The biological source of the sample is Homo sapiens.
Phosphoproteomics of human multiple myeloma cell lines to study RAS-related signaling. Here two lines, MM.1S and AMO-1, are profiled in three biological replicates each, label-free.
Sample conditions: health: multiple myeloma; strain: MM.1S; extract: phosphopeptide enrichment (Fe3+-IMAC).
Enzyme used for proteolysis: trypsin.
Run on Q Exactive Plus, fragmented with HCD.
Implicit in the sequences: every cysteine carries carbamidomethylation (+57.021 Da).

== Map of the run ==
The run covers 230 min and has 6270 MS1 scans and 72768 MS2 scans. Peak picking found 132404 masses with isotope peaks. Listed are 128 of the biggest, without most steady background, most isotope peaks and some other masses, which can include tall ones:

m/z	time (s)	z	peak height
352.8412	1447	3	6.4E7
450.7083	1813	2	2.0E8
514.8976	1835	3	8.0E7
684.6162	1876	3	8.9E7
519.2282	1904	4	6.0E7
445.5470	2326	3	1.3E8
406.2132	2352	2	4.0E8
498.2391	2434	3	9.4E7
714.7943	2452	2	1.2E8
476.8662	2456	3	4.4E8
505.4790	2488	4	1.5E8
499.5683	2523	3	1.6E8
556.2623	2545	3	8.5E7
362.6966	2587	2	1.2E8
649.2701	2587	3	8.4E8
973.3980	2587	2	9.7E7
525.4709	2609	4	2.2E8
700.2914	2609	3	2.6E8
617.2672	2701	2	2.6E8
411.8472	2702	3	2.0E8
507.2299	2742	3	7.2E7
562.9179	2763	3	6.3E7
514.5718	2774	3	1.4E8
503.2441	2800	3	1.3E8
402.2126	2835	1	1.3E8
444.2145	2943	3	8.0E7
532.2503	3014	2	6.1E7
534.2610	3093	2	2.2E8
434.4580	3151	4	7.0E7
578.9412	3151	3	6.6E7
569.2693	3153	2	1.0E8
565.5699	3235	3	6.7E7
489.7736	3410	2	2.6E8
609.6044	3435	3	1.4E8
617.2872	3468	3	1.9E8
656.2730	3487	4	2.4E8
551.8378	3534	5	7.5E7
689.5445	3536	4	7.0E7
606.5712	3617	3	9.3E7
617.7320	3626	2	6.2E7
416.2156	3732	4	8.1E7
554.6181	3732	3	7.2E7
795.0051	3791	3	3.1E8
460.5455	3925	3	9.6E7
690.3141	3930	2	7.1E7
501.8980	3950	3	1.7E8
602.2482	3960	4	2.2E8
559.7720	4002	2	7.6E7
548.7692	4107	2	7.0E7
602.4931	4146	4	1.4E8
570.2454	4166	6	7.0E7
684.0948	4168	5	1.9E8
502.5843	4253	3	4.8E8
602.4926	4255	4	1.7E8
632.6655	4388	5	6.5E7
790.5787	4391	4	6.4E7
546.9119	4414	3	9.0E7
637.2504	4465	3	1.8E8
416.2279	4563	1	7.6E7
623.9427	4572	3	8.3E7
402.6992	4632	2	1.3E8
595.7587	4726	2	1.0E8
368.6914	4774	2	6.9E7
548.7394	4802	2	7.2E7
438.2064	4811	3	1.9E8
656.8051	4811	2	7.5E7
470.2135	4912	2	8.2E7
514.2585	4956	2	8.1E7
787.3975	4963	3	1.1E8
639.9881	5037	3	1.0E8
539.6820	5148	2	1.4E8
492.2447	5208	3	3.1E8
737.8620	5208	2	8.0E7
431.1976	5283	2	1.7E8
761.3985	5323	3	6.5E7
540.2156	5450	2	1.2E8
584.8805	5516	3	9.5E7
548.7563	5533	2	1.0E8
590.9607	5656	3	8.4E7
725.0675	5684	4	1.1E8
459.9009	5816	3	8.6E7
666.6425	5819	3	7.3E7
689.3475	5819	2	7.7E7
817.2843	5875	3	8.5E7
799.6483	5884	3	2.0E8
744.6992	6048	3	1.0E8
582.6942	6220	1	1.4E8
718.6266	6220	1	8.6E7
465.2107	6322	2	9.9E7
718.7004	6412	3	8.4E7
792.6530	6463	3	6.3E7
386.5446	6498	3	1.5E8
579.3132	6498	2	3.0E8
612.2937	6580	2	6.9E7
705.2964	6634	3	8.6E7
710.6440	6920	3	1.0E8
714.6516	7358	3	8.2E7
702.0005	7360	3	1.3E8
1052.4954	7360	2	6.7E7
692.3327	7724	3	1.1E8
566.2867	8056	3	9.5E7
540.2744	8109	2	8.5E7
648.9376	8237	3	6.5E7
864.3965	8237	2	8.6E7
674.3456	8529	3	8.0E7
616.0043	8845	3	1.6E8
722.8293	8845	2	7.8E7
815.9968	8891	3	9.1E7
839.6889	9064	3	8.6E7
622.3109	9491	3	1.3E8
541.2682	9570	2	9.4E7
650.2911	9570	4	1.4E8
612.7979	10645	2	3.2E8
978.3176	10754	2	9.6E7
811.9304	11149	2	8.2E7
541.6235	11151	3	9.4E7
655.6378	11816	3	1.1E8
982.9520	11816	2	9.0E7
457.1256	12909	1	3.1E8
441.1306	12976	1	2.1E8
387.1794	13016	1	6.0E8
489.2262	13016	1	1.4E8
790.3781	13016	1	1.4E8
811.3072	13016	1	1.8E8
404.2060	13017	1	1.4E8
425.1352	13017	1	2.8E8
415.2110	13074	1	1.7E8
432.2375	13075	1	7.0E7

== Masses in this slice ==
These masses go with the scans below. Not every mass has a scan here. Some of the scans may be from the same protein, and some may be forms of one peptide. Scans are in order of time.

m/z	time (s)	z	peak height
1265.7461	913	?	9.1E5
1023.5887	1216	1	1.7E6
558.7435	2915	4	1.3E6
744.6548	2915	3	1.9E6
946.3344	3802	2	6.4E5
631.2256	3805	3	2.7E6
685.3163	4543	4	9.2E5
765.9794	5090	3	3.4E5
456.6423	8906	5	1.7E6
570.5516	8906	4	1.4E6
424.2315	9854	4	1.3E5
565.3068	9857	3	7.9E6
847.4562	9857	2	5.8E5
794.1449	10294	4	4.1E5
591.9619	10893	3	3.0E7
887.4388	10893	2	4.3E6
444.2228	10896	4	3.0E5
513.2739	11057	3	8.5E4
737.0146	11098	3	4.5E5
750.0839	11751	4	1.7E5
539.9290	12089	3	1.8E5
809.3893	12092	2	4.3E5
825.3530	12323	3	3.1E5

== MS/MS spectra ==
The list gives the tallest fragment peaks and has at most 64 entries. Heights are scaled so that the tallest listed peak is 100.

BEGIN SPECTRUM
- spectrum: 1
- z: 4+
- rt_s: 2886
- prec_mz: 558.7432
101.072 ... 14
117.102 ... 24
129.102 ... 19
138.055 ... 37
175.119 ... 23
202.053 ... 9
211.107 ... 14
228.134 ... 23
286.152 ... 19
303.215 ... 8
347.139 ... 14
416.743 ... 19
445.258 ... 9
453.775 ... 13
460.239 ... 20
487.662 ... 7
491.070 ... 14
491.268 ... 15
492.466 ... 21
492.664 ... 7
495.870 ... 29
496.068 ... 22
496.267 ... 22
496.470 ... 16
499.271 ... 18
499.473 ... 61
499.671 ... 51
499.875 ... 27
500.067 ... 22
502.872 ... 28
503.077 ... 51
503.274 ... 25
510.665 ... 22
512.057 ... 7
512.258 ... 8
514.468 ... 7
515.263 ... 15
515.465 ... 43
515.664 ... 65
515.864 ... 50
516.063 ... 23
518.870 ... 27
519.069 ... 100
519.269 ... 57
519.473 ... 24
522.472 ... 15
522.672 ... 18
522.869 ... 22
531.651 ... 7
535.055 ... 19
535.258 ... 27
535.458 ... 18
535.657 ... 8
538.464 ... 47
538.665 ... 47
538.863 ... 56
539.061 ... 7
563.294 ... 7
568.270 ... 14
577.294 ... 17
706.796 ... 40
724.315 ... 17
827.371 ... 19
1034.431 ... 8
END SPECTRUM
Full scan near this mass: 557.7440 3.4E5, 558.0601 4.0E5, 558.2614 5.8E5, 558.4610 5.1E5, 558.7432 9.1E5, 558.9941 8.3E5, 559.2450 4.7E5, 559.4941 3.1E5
Peak labels: y1 +R (175.119), y2 +K (303.215), y8 (1034.431), y12 3+ (515.864), b2 +VQ (228.134), y12-H3PO4 2+ (724.315), b2-NH3 (211.107), immonium Q (101.072)
Candidate: VQAM(+15.99)QIS(+79.97)SEKEEDDNEKR [about even, 55%]; or VQAM(+15.99)QISS(+79.97)EKEEDDNEKR [less likely, 35%]

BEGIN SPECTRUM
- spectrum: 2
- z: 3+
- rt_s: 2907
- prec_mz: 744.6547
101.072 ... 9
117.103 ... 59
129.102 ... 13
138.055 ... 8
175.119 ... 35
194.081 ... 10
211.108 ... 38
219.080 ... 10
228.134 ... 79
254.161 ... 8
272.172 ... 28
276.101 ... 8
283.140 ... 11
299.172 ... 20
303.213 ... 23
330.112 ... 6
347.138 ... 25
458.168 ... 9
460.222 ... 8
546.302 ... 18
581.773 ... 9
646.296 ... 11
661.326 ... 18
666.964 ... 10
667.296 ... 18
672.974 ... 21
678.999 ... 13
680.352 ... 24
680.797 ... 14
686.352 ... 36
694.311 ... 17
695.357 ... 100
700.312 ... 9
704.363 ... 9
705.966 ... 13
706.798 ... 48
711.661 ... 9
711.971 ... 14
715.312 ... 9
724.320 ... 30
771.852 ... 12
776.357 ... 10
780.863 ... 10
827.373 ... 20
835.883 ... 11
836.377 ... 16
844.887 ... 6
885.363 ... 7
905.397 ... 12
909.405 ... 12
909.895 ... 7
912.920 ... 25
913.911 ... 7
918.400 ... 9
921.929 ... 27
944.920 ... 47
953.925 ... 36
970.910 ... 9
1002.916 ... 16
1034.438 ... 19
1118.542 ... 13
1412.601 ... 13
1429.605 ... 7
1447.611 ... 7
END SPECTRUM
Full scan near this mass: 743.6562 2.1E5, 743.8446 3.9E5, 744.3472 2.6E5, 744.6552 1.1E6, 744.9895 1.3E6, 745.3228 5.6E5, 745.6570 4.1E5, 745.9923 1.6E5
Peak labels: y1 +R (175.119), y2 +K (303.213), y4 +NE (546.302), y5 +D (661.326), y6 +D (776.357), y7 +E (905.397), y8 +E (1034.438), y9 2+ +K (581.773), y10 2+ +E (646.296), y16 2+ (1002.916), b2 +VQ (228.134), b3 +A (299.172), y11-H3PO4 2+ (680.797), y12-H3PO4 2+ (724.320), y13-H3PO4 2+ (780.863), y14-H3PO4 2+ (844.887), y14-NH3 2+ (885.363), y15-H3PO4 2+ (918.400), y16-H3PO4 2+ (953.925), y16-CH4SO 2+ (970.910), b2-NH3 (211.108), int QAM(+15.99) (347.138), int AM(+15.99)QI (460.222), immonium Q (101.072)
Candidate: VQAM(+15.99)QISS(+79.97)EKEEDDNEKR [highly likely, 90%]; or VQAM(+15.99)QIS(+79.97)SEKEEDDNEKR [less likely, 10%]

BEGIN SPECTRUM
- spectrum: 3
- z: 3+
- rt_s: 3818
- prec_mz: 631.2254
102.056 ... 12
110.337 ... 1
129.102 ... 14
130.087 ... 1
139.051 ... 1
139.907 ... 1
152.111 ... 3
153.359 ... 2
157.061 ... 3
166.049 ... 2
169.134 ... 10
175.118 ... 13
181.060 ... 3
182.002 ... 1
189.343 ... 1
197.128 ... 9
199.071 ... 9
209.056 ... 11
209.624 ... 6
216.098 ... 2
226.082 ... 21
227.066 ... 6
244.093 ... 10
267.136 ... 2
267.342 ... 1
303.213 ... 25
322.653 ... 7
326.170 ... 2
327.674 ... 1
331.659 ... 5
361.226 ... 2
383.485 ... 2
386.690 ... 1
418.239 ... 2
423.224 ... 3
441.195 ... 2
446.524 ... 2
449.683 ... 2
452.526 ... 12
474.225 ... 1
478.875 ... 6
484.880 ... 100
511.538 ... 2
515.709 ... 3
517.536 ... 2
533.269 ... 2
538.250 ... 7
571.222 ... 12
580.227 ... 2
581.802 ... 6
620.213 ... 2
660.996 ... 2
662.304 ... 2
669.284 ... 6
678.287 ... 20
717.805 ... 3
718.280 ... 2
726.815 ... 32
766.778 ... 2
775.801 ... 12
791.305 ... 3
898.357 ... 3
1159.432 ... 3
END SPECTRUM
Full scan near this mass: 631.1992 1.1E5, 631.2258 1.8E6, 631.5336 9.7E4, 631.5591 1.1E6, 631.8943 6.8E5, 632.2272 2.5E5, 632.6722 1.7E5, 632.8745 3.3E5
Peak labels: y1 +R (175.118), y2 +K (303.213), y2 2+ (152.111), y3 +D (418.239), y3 2+ (209.624), y4 +D (533.269), y4 2+ (267.136), y5 +E (662.304), y5 2+ (331.659), b2 +EN (244.093), y5-H2O 2+ (322.653), y13-H3PO4 2+ (775.801), b2-H2O (226.082), b2-NH3 (227.066), a1 (102.056), a2 (216.098), int PVE (326.170), int PPVE (423.224), int PVED (441.195), int PPVED (538.250)
Candidate: ENPPVEDS(+79.97)S(+79.97)DEDDKR [highly likely, 90%]

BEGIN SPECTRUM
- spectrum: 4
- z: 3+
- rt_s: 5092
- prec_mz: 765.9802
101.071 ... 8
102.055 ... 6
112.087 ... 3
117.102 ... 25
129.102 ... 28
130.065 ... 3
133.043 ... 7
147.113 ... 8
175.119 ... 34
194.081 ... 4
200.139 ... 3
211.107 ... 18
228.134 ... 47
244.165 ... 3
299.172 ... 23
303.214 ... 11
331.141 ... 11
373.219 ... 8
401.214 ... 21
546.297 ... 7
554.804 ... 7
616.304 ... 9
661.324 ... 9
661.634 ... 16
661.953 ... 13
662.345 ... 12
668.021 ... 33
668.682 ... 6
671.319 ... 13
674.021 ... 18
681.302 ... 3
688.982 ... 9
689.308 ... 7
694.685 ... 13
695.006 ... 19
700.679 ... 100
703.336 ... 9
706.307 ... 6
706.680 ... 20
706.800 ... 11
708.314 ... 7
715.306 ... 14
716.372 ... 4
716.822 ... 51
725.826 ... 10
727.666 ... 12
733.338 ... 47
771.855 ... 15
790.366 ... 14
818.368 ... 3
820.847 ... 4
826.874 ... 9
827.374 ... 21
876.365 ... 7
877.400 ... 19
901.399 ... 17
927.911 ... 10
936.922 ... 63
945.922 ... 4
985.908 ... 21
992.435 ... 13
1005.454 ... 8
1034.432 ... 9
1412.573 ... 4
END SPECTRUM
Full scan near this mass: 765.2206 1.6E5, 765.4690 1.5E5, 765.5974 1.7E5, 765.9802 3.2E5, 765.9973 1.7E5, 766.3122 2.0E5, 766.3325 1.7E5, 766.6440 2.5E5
Compared with scan 2, this peptide measures about 63.98 Da heavier. The peaks in common include scan 2's b2, b3, y1, y2, y4, y5 and y8.
Peak labels: y1 +R (175.119), y2 +K (303.214), y4 +NE (546.297), y5 +D (661.324), y8 +EED (1034.432), b2 +VQ (228.134), b3 +A (299.172), y13-H3PO4 2+ (820.847), y16-H3PO4 2+ (985.908), b2-NH3 (211.107), a2 (200.139), immonium Q (101.071), immonium E (102.055), immonium R-NH3 (112.087)
Candidate: VQAMQIS(+79.97)S(+79.97)EKEEDDNEKR [highly likely, 90%]

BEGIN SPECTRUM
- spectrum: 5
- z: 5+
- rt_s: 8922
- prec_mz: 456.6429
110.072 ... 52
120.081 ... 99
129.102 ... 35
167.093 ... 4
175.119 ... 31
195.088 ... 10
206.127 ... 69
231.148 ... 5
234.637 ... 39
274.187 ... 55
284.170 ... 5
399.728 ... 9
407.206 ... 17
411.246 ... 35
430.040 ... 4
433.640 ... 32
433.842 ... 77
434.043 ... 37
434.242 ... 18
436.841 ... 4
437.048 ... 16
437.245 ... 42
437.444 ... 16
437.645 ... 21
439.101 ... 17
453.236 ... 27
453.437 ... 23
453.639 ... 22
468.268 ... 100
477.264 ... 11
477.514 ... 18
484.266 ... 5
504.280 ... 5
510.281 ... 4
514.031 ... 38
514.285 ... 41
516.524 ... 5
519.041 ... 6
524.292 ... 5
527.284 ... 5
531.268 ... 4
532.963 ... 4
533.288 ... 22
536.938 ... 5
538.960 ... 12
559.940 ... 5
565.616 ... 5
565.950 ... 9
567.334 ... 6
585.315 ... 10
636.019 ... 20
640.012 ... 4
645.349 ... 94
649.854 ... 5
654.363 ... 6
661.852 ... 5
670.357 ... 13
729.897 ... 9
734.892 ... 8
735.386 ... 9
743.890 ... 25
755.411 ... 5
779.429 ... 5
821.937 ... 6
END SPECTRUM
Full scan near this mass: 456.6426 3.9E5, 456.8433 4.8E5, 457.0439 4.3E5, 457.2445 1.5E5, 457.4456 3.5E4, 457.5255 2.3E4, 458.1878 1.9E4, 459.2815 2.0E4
Peak labels: y1 +R (175.119), y2 +V (274.187), y3 +H (411.246), y3 2+ (206.127), y4 +G (468.268), y4 2+ (234.637), y5 +V (567.334), y5 2+ (284.170), y6 +S (654.363), y7 +T (755.411), parent-H3PO4 5+ (437.048), parent-NH3 5+ (453.236), int PFRPS (585.315), immonium H (110.072), immonium F (120.081), parent-H3PO4 5+ 13C (437.245), parent-H3PO4 5+ 13C2 (437.444), parent-H3PO4 5+ 13C3 (437.645), parent-NH3 5+ 13C (453.437), parent-NH3 5+ 13C2 (453.639)
Candidate: KFS(+79.97)LERPFRPSVTSVGHVR [more likely than not, 65%]; or KFSLERPFRPS(+79.97)VTSVGHVR [less likely, 20%]

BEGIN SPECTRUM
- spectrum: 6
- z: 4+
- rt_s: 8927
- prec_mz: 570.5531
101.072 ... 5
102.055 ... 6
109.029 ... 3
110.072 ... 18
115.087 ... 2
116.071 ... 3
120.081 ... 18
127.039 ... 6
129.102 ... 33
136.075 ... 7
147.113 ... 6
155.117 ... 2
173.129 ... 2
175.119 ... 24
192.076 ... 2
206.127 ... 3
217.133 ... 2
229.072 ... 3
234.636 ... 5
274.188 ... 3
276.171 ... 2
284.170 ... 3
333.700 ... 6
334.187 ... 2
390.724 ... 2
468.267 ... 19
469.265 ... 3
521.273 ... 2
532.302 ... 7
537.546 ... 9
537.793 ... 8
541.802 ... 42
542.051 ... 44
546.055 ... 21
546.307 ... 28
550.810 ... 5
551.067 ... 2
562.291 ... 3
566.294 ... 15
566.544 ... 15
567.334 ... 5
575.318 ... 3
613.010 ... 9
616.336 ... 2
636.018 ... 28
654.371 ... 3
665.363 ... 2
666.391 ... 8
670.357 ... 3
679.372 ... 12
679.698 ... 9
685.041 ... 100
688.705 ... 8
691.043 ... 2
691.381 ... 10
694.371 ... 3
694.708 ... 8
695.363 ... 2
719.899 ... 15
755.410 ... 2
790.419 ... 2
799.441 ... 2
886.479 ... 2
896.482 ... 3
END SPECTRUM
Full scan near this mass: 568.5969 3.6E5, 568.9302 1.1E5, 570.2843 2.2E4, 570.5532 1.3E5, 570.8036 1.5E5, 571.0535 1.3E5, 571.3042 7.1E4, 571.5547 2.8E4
Peak labels: y1 +R (175.119), y2 +V (274.188), y3 2+ +H (206.127), y4 +G (468.267), y4 2+ (234.636), y5 +V (567.334), y5 2+ (284.170), y6 +S (654.371), y7 +T (755.410), y13 2+ (719.899), y14 3+ +R (532.302), y15 3+ +E (575.318), y16 3+ +L (613.010), b2 +KF (276.171), parent-H3PO4 4+ (546.055), parent-NH3 4+ (566.294), immonium E (102.055), immonium H (110.072), immonium F (120.081), parent-H3PO4 4+ 13C (546.307), parent-NH3 4+ 13C (566.544)
Candidate: KFS(+79.97)LERPFRPSVTSVGHVR [highly likely, 95%]

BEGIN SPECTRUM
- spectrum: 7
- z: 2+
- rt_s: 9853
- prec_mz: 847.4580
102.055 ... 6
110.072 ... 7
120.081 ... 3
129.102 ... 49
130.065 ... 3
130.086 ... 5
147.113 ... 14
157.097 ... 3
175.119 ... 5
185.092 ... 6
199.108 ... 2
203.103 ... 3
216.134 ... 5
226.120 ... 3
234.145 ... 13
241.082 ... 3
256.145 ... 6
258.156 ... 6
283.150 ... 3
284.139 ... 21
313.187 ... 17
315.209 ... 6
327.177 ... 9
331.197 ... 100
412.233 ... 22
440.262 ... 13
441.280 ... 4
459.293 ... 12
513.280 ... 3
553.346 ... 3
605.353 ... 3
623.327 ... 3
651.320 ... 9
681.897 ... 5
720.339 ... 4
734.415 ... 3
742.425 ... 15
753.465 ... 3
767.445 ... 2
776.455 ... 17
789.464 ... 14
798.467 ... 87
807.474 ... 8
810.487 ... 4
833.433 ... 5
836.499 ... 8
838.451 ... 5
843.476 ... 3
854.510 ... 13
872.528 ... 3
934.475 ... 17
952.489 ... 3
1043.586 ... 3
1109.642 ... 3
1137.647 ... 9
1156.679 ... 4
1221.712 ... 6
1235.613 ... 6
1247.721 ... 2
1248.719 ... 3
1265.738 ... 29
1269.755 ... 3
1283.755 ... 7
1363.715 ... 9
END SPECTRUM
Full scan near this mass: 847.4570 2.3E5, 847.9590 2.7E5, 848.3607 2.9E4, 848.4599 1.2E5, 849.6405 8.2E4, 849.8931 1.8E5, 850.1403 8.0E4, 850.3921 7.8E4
Peak labels: y1 +K (147.113), y2 +S (234.145), y3 +P (331.197), y4 +K (459.293), y6 +PW (742.425), y7 +T (843.476), y9 +SL (1043.586), y10 +I (1156.679), y11 +I (1269.755), b2 +RT (258.156), b5 +S(+79.97)II (651.320), b8 +SLT (952.489), b10 +PW (1235.613), b11 +K (1363.715), y1-H2O (129.102), y1-NH3 (130.086), y2-H2O (216.134), y3-H2O (313.187), y4-H2O (441.280), b3-H3PO4 (327.177), b4-H3PO4 (440.262), b5-H3PO4 (553.346), b6-H2O (720.339), b7-H3PO4 (753.465), b7-H2O (833.433), b8-H3PO4 (854.510), b8-H2O (934.475), b10-H3PO4 (1137.647), b11-H3PO4 (1265.738), b12-H3PO4 2+ (681.897), a5 (623.327), parent-H3PO4 2+ (798.467), parent-H2O 2+ (838.451), int PS-CO (157.097), int PS (185.092), int TP (199.108), int PW-CO (256.145), int PW (284.139), int PWK (412.233), int TPWK (513.280)
Candidate: RTS(+79.97)IISLTPWKPSK [highly likely, 95%]

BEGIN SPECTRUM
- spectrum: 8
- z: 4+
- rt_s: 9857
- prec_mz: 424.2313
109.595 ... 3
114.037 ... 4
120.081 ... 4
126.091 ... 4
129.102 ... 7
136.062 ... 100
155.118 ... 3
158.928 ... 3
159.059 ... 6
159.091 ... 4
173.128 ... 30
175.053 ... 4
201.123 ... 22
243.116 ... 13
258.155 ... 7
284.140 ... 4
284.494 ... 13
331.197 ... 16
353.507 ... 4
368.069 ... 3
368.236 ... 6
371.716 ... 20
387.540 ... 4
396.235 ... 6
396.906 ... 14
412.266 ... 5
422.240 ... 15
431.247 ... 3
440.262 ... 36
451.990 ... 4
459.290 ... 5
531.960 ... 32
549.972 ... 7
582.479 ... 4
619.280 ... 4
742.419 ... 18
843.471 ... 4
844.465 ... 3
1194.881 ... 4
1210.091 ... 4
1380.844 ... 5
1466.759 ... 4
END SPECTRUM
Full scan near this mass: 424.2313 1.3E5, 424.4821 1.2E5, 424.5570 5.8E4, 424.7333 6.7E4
The same neutral mass as scan 7, in a different charge state and at about the same time. The peaks in common include that scan's b2, y3, y4, y6 and y7.
Peak labels: y3 +PSK (331.197), y4 +K (459.290), y6 +PW (742.419), y6 2+ (371.716), y7 +T (843.471), y7 2+ (422.240), b2 +RT (258.155), y1-H2O (129.102), b4-H3PO4 (440.262), immonium W (159.091)
Candidate: RTS(+79.97)IISLTPWKPSK [more likely than not, 80%]; or RTSIIS(+79.97)LTPWKPSK [less likely, 10%]

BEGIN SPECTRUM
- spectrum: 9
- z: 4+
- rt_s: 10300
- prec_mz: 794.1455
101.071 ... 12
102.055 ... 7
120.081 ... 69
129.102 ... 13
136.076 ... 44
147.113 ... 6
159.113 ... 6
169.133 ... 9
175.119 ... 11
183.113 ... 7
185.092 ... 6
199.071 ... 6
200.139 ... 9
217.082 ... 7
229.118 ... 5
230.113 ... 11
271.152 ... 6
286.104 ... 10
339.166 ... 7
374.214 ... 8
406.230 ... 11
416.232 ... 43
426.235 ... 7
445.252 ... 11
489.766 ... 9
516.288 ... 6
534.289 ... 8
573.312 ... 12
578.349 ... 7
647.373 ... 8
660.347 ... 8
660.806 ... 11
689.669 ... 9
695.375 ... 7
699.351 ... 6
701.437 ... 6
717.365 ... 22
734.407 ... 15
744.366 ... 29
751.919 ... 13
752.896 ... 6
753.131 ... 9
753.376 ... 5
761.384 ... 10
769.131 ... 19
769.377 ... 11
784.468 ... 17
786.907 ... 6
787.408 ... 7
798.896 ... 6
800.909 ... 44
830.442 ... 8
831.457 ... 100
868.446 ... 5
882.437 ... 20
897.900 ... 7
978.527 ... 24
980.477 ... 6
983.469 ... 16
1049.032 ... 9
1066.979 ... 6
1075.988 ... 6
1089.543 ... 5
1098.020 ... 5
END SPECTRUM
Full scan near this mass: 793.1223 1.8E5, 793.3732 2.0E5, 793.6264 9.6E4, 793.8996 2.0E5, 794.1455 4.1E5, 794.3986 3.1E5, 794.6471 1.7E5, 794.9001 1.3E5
Peak labels: y1 +K (147.113), y4 +STA (406.230), y5 +Q (534.289), y6 +L (647.373), y7 +S (734.407), y8 +P (831.457), y8 2+ (416.232), y9 +F (978.527), y9 2+ (489.766), b6 (701.437), b7 +T(+79.97) (882.437), b13 2+ (744.366), b14 2+ +I (800.909), b17 2+ +YSD (983.469), b18 3+ +T (689.669), b19 2+ +Q (1098.020), y1-H2O (129.102), y2-H2O (200.139), b7-H3PO4 (784.468), b9-H2O (1089.543), b13-H3PO4 2+ (695.375), b14-H3PO4 2+ (751.919), b19-H3PO4 2+ (1049.032), int PS (185.092), int DT-H2O (199.071), int DT (217.082), int TQ (230.113), int PSLQ (426.235), immonium Q (101.071), immonium E (102.055), immonium F (120.081), immonium Y (136.076)
Candidate: LTTTRKT(+79.97)PQGPPEIYSDTQFPSLQSTAK picked at isotope +1 [about even, 55%]; or LT(+79.97)TTRKTPQGPPEIYSDTQFPSLQSTAK picked at isotope +1 [less likely, 15%]; or LTT(+79.97)TRKTPQGPPEIYSDTQFPSLQSTAK picked at isotope +1 [less likely, 10%]; or LTTT(+79.97)RKTPQGPPEIYSDTQFPSLQSTAK picked at isotope +1 [less likely, 10%]

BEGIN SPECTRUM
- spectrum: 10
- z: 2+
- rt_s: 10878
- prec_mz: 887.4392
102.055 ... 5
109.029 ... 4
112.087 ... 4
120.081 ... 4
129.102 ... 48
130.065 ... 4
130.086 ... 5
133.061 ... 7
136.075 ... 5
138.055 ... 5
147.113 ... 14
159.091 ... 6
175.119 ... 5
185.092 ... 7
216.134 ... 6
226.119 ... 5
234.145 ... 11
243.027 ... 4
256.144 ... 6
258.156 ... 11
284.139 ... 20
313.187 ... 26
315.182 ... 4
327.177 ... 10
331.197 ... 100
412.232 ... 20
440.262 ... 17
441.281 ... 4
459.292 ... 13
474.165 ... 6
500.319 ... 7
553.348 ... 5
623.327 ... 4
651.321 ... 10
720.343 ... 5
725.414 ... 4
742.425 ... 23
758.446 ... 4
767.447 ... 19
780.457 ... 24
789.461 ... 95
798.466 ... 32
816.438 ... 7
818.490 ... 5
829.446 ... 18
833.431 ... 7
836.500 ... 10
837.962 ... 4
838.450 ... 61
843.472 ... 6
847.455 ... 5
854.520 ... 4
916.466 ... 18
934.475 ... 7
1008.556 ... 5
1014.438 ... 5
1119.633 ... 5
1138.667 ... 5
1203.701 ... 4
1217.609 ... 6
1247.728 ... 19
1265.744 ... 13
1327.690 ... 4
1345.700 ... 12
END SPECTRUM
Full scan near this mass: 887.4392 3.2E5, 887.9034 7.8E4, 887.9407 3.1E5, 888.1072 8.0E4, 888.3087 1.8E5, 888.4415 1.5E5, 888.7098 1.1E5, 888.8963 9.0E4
Relative to scan 7, this peptide measures about 79.96 Da heavier. Shared peaks include that scan's b2, b5, y1, y2, y3, y4, y6 and y7.
Peak labels: y1 +K (147.113), y2 +S (234.145), y3 +P (331.197), y4 +K (459.292), y6 +PW (742.425), y7 +T (843.472), b2 +RT (258.156), b5 +S(+79.97)II (651.321), y1-H2O (129.102), y1-NH3 (130.086), y2-H2O (216.134), y3-H2O (313.187), y4-H2O (441.281), y10-H3PO4 (1138.667), b3-H3PO4 (327.177), b4-H3PO4 (440.262), b5-H3PO4 (553.348), b6-H3PO4 (720.343), b7-H3PO4 (833.431), b8-H3PO4 (934.475), b8-H2O (1014.438), b10-H3PO4 (1217.609), b11-H3PO4 (1345.700), a5 (623.327), parent-H3PO4 2+ (838.450), int PS (185.092), int PW-CO (256.144), int PW (284.139), int WK (315.182), int PWK (412.232), immonium R-NH3 (112.087), immonium W (159.091)
Candidate: RTS(+79.97)IIS(+79.97)LTPWKPSK [highly likely, 95%]

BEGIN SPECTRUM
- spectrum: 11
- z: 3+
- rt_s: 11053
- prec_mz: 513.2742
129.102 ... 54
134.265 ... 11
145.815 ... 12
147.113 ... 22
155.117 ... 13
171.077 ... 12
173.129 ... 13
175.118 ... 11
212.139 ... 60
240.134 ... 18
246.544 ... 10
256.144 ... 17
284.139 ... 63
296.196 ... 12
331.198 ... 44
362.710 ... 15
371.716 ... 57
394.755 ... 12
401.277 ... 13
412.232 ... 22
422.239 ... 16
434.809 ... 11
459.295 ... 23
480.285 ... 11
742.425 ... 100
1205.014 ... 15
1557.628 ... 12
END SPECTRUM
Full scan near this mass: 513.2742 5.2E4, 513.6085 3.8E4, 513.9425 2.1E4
Against scan 7, this peptide measures about 156.10 Da lighter. Recurring here: scan 7's y1, y3, y4 and y6.
Peak labels: y1 +K (147.113), y3 +PS (331.198), y4 +K (459.295), y6 +PW (742.425), y6 2+ (371.716), y7 2+ +T (422.239), y1-H2O (129.102), y6-H2O 2+ (362.710), b2-H3PO4 (171.077), int PW-CO (256.144), int PW (284.139), int PWK (412.232)
Candidate: TS(+79.97)IISLTPWKPSK [about even, 60%]; or T(+79.97)SIISLTPWKPSK [less likely, 25%]; or TSIIS(+79.97)LTPWKPSK [less likely, 10%]

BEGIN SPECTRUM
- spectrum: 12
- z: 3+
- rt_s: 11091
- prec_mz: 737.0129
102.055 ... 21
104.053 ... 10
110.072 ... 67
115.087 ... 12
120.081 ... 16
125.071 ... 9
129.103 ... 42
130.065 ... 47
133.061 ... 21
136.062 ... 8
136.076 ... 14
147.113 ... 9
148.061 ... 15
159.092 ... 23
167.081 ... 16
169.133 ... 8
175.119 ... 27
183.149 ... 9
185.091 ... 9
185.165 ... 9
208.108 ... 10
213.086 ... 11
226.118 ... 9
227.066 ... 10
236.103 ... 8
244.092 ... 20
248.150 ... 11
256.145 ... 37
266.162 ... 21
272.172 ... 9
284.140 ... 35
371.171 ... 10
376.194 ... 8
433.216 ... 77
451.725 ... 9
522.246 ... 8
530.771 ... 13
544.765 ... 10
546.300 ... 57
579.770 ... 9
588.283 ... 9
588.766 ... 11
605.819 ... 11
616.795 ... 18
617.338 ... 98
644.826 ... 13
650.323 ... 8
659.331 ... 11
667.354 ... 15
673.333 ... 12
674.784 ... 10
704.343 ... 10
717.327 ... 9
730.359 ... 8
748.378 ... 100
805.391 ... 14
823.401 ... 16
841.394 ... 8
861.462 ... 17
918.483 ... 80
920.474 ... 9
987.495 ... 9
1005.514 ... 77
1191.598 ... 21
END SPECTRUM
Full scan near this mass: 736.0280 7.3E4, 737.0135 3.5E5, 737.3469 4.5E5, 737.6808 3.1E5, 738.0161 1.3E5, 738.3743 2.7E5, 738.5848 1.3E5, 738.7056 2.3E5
Peak labels: y1 +R (175.119), y3 +NS (376.194), y4 +G (433.216), y5 +L (546.300), y6 +A (617.338), y7 +M (748.378), y8 +L (861.462), y9 +G (918.483), y10 +S (1005.514), y11 +W (1191.598), y12 2+ +P (644.826), b2 +HK (266.162), b6 (667.354), b12 2+ (674.784), y4-H2O 2+ (208.108), b2-H2O (248.150), b2-NH3 2+ (125.071), b6-NH3 (650.323), b8-H3PO4 (823.401), int PW-CO (256.145), int PW (284.140), int PWS (371.171), immonium M (104.053), immonium H (110.072), immonium W (159.092)
Candidate: HKSSLNSS(+79.97)PWSGLMALGNSR [about even, 60%]; or HKSSLNS(+79.97)SPWSGLMALGNSR [less likely, 35%]

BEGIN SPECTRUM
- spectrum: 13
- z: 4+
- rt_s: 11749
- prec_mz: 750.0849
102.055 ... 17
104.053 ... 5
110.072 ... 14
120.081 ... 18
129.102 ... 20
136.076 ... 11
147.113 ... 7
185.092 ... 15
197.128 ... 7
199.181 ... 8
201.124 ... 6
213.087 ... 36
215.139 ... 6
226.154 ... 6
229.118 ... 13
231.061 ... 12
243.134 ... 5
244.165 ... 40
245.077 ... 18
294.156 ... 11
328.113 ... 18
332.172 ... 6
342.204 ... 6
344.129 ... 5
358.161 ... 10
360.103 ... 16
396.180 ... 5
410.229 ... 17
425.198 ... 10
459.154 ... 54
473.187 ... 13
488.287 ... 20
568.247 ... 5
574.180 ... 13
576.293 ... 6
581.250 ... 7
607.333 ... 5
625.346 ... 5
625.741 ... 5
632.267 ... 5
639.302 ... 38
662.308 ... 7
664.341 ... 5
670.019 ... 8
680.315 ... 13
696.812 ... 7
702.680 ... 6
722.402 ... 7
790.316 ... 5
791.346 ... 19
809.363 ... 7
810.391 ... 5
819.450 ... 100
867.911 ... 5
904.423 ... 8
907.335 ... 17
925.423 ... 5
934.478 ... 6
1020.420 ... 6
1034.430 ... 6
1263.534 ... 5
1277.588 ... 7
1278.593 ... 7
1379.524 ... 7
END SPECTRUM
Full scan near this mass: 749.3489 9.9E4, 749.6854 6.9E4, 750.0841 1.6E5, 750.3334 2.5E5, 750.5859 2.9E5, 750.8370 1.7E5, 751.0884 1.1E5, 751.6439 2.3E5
Peak labels: y1 +K (147.113), y2 +P (244.165), y4 +PF (488.287), y5 +H (625.346), y6 +P (722.402), y7 +P (819.450), y7 2+ (410.229), y8 +D (934.478), y11 +PDM (1277.588), y11 2+ (639.302), y12 2+ +D (696.812), b3 +VGH (294.156), b4 +M (425.198), b8 (907.335), b9 +L (1020.420), b11 2+ +DD (625.741), b12 +E (1379.524), y2-H2O (226.154), b5-H2O (574.180), b6-H3PO4 (581.250), b7-H3PO4 (680.315), b8-H3PO4 (809.363), a2 (129.102), int DP-CO (185.092), int VE-CO (201.124), int DP (213.087), int EL-CO (215.139), int VE (229.118), int DD (231.061), int EL (243.134), int DE (245.077), int DPD (328.113), int PPH (332.172), int VEL (342.204), int PDM (344.129), int ELD (358.161), int DDE (360.103), int DPDM (459.154), int ELDD (473.187), int PPHPF (576.293), immonium E (102.055), immonium M (104.053), immonium H (110.072), immonium F (120.081), y11 13C (1278.593)
Candidate: VGHMS(+79.97)SVELDDELLDPDMDPPHPFPK [about even, 55%]; or VGHMSS(+79.97)VELDDELLDPDMDPPHPFPK [about even, 45%]

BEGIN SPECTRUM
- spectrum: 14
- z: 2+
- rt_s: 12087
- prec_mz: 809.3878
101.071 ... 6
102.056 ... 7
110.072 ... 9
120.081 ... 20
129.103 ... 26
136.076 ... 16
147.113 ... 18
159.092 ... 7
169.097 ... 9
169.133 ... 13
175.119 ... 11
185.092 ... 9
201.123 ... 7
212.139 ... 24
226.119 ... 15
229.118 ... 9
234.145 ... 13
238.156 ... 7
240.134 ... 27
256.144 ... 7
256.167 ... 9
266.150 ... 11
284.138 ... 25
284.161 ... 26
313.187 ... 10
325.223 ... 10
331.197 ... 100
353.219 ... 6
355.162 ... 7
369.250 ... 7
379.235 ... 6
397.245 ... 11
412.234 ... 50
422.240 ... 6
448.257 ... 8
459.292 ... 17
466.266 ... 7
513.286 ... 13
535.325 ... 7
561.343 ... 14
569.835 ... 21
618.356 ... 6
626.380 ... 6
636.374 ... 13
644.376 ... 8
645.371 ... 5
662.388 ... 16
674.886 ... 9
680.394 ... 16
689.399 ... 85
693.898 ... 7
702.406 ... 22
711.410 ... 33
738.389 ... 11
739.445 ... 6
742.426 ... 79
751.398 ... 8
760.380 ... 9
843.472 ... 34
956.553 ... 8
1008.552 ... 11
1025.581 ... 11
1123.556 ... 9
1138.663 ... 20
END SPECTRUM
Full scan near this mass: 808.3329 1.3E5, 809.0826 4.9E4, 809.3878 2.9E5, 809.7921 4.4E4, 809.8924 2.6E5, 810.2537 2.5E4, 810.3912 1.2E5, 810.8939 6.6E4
Compared with scan 7, this peptide measures about 76.14 Da lighter. Shared peaks include scan 7's y1, y2, y3, y4, y6 and y7.
Peak labels: y1 +K (147.113), y2 +S (234.145), y3 +P (331.197), y4 +K (459.292), y5 +W (645.371), y6 +P (742.426), y7 +T (843.472), y7 2+ (422.240), y8 +L (956.553), y9 +S(+79.97) (1123.556), y1-H2O (129.103), y3-H2O (313.187), y9-H3PO4 (1025.581), y10-H3PO4 (1138.663), y10-H3PO4 2+ (569.835), y11-H3PO4 2+ (626.380), b3-H3PO4 (284.161), b4-H3PO4 (397.245), int PWK (412.234), immonium W (159.092)
Candidate: TS(+79.97)IIS(+79.97)LTPWKPSK [more likely than not, 70%]; or T(+79.97)SIIS(+79.97)LTPWKPSK [less likely, 25%]

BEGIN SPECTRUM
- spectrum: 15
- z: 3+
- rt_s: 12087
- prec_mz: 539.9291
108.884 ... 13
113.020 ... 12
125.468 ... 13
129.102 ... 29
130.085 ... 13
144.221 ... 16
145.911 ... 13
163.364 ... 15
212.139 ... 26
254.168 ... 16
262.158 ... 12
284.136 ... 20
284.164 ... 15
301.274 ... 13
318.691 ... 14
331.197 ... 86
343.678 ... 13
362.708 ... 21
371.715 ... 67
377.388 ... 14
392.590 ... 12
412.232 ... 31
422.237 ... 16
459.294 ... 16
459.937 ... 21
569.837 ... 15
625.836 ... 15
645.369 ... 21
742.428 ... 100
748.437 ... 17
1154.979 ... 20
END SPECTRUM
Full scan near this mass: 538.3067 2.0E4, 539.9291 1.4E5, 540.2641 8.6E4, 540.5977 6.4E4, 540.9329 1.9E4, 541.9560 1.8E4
Against scan 7, the neutral mass is about 76.14 Da lighter. Recurring here: scan 7's y3, y4 and y6.
Peak labels: y3 +PSK (331.197), y4 +K (459.294), y5 +W (645.369), y6 +P (742.428), y6 2+ (371.715), y7 2+ +T (422.237), y1-H2O (129.102), y1-NH3 (130.085), y6-H2O 2+ (362.708), y10-H3PO4 2+ (569.837), b3-H3PO4 (284.164), int PW (284.136), int PWK (412.232)
Candidate: TS(+79.97)IIS(+79.97)LTPWKPSK [about even, 55%]; or T(+79.97)SIIS(+79.97)LTPWKPSK [less likely, 35%]

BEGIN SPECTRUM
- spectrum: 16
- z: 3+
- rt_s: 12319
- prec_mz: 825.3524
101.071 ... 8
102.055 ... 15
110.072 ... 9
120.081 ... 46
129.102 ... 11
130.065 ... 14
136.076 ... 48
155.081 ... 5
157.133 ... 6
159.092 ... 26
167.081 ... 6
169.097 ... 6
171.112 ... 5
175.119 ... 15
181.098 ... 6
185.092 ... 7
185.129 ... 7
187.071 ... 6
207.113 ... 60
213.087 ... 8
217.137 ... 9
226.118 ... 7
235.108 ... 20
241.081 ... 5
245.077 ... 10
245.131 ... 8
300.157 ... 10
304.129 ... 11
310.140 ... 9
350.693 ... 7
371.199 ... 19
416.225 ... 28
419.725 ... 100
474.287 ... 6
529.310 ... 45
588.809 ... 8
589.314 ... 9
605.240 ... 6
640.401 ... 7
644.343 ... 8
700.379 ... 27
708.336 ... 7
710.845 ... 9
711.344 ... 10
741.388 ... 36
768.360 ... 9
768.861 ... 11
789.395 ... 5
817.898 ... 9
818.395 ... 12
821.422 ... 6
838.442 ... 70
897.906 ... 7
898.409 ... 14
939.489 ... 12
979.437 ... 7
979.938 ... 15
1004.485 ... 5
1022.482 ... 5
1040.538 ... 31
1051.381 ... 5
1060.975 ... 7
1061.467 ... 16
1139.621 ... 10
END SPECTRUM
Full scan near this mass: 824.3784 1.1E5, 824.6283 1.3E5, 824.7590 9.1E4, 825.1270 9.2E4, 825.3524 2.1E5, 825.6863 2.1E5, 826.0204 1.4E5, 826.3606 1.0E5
Peak labels: y1 +R (175.119), y4 +PGS (416.225), y5 +I (529.310), y6 +D (644.343), y7 +P (741.388), y7 2+ (371.199), y8 +P (838.442), y8 2+ (419.725), y9 +T (939.489), y10 +T (1040.538), b2 +SF (235.108), y8-NH3 (821.422), b3-H3PO4 (304.129), b10-H3PO4 (1051.381), a2 (207.113), int PG (155.081), int LG (171.112), int PD-CO (185.092), int PD (213.087), int TTP (300.157), int PPD (310.140), immonium H (110.072), immonium F (120.081), immonium W (159.092)
Candidate: SFS(+79.97)TGS(+79.97)DLGHWVTTPPDIPGSR [about even, 50%]; or SFS(+79.97)T(+79.97)GSDLGHWVTTPPDIPGSR [less likely, 25%]; or SFST(+79.97)GS(+79.97)DLGHWVTTPPDIPGSR [less likely, 15%]

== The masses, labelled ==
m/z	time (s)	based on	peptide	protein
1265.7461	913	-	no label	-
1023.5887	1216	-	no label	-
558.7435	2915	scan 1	VQAM(+15.99)QIS(+79.97)SEKEEDDNEKR (site uncertain)	CDV3
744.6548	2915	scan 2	VQAM(+15.99)QISS(+79.97)EKEEDDNEKR (site uncertain)	CDV3
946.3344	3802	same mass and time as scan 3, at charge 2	ENPPVEDS(+79.97)S(+79.97)DEDDKR	STT3B
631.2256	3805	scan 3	ENPPVEDS(+79.97)S(+79.97)DEDDKR	STT3B
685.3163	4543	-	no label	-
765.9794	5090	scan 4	VQAMQIS(+79.97)S(+79.97)EKEEDDNEKR	CDV3
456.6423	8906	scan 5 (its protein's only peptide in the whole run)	KFS(+79.97)LERPFRPSVTSVGHVR (site uncertain)	CARD11 (rests on one peptide)
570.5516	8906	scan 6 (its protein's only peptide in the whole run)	KFS(+79.97)LERPFRPSVTSVGHVR	CARD11 (rests on one peptide)
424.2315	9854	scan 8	RTS(+79.97)IISLTPWKPSK (site uncertain)	EVI2B
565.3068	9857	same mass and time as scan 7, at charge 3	RTS(+79.97)IISLTPWKPSK	EVI2B
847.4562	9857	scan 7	RTS(+79.97)IISLTPWKPSK	EVI2B
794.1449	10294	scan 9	LTTTRKT(+79.97)PQGPPEIYSDTQFPSLQSTAK picked at isotope +1 (site uncertain)	CDV3
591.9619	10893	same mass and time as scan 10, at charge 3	RTS(+79.97)IIS(+79.97)LTPWKPSK	EVI2B
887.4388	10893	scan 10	RTS(+79.97)IIS(+79.97)LTPWKPSK	EVI2B
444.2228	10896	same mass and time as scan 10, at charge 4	RTS(+79.97)IIS(+79.97)LTPWKPSK	EVI2B
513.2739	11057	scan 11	TS(+79.97)IISLTPWKPSK (site uncertain)	EVI2B
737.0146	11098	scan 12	HKSSLNSS(+79.97)PWSGLMALGNSR (site uncertain)	STT3B
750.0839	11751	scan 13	VGHMS(+79.97)SVELDDELLDPDMDPPHPFPK (site uncertain)	CLCN7
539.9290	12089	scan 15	TS(+79.97)IIS(+79.97)LTPWKPSK (site uncertain)	EVI2B
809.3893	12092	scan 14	TS(+79.97)IIS(+79.97)LTPWKPSK (site uncertain)	EVI2B
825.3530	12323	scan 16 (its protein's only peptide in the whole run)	SFS(+79.97)TGS(+79.97)DLGHWVTTPPDIPGSR (site uncertain)	SLC25A46 (rests on one peptide)

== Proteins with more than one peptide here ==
- Scans 1, 2, 4 and 9: 2 peptides of Protein CDV3 homolog (CDV3, Q9UKY7). These scans cover residues 100-117 and 176-203 of its 258 residues.
- Scans 3 and 12: 2 peptides of Dolichyl-diphosphooligosaccharide--protein glycosyltransferase subunit STT3B (STT3B, Q8TCJ2). These scans cover residues 11-30 and 491-505 of its 826 residues.
- Scans 7, 8, 10, 11, 14 and 15: 2 peptides of Protein EVI2B (EVI2B, P34910). These scans cover residues 266-279 of its 448 residues.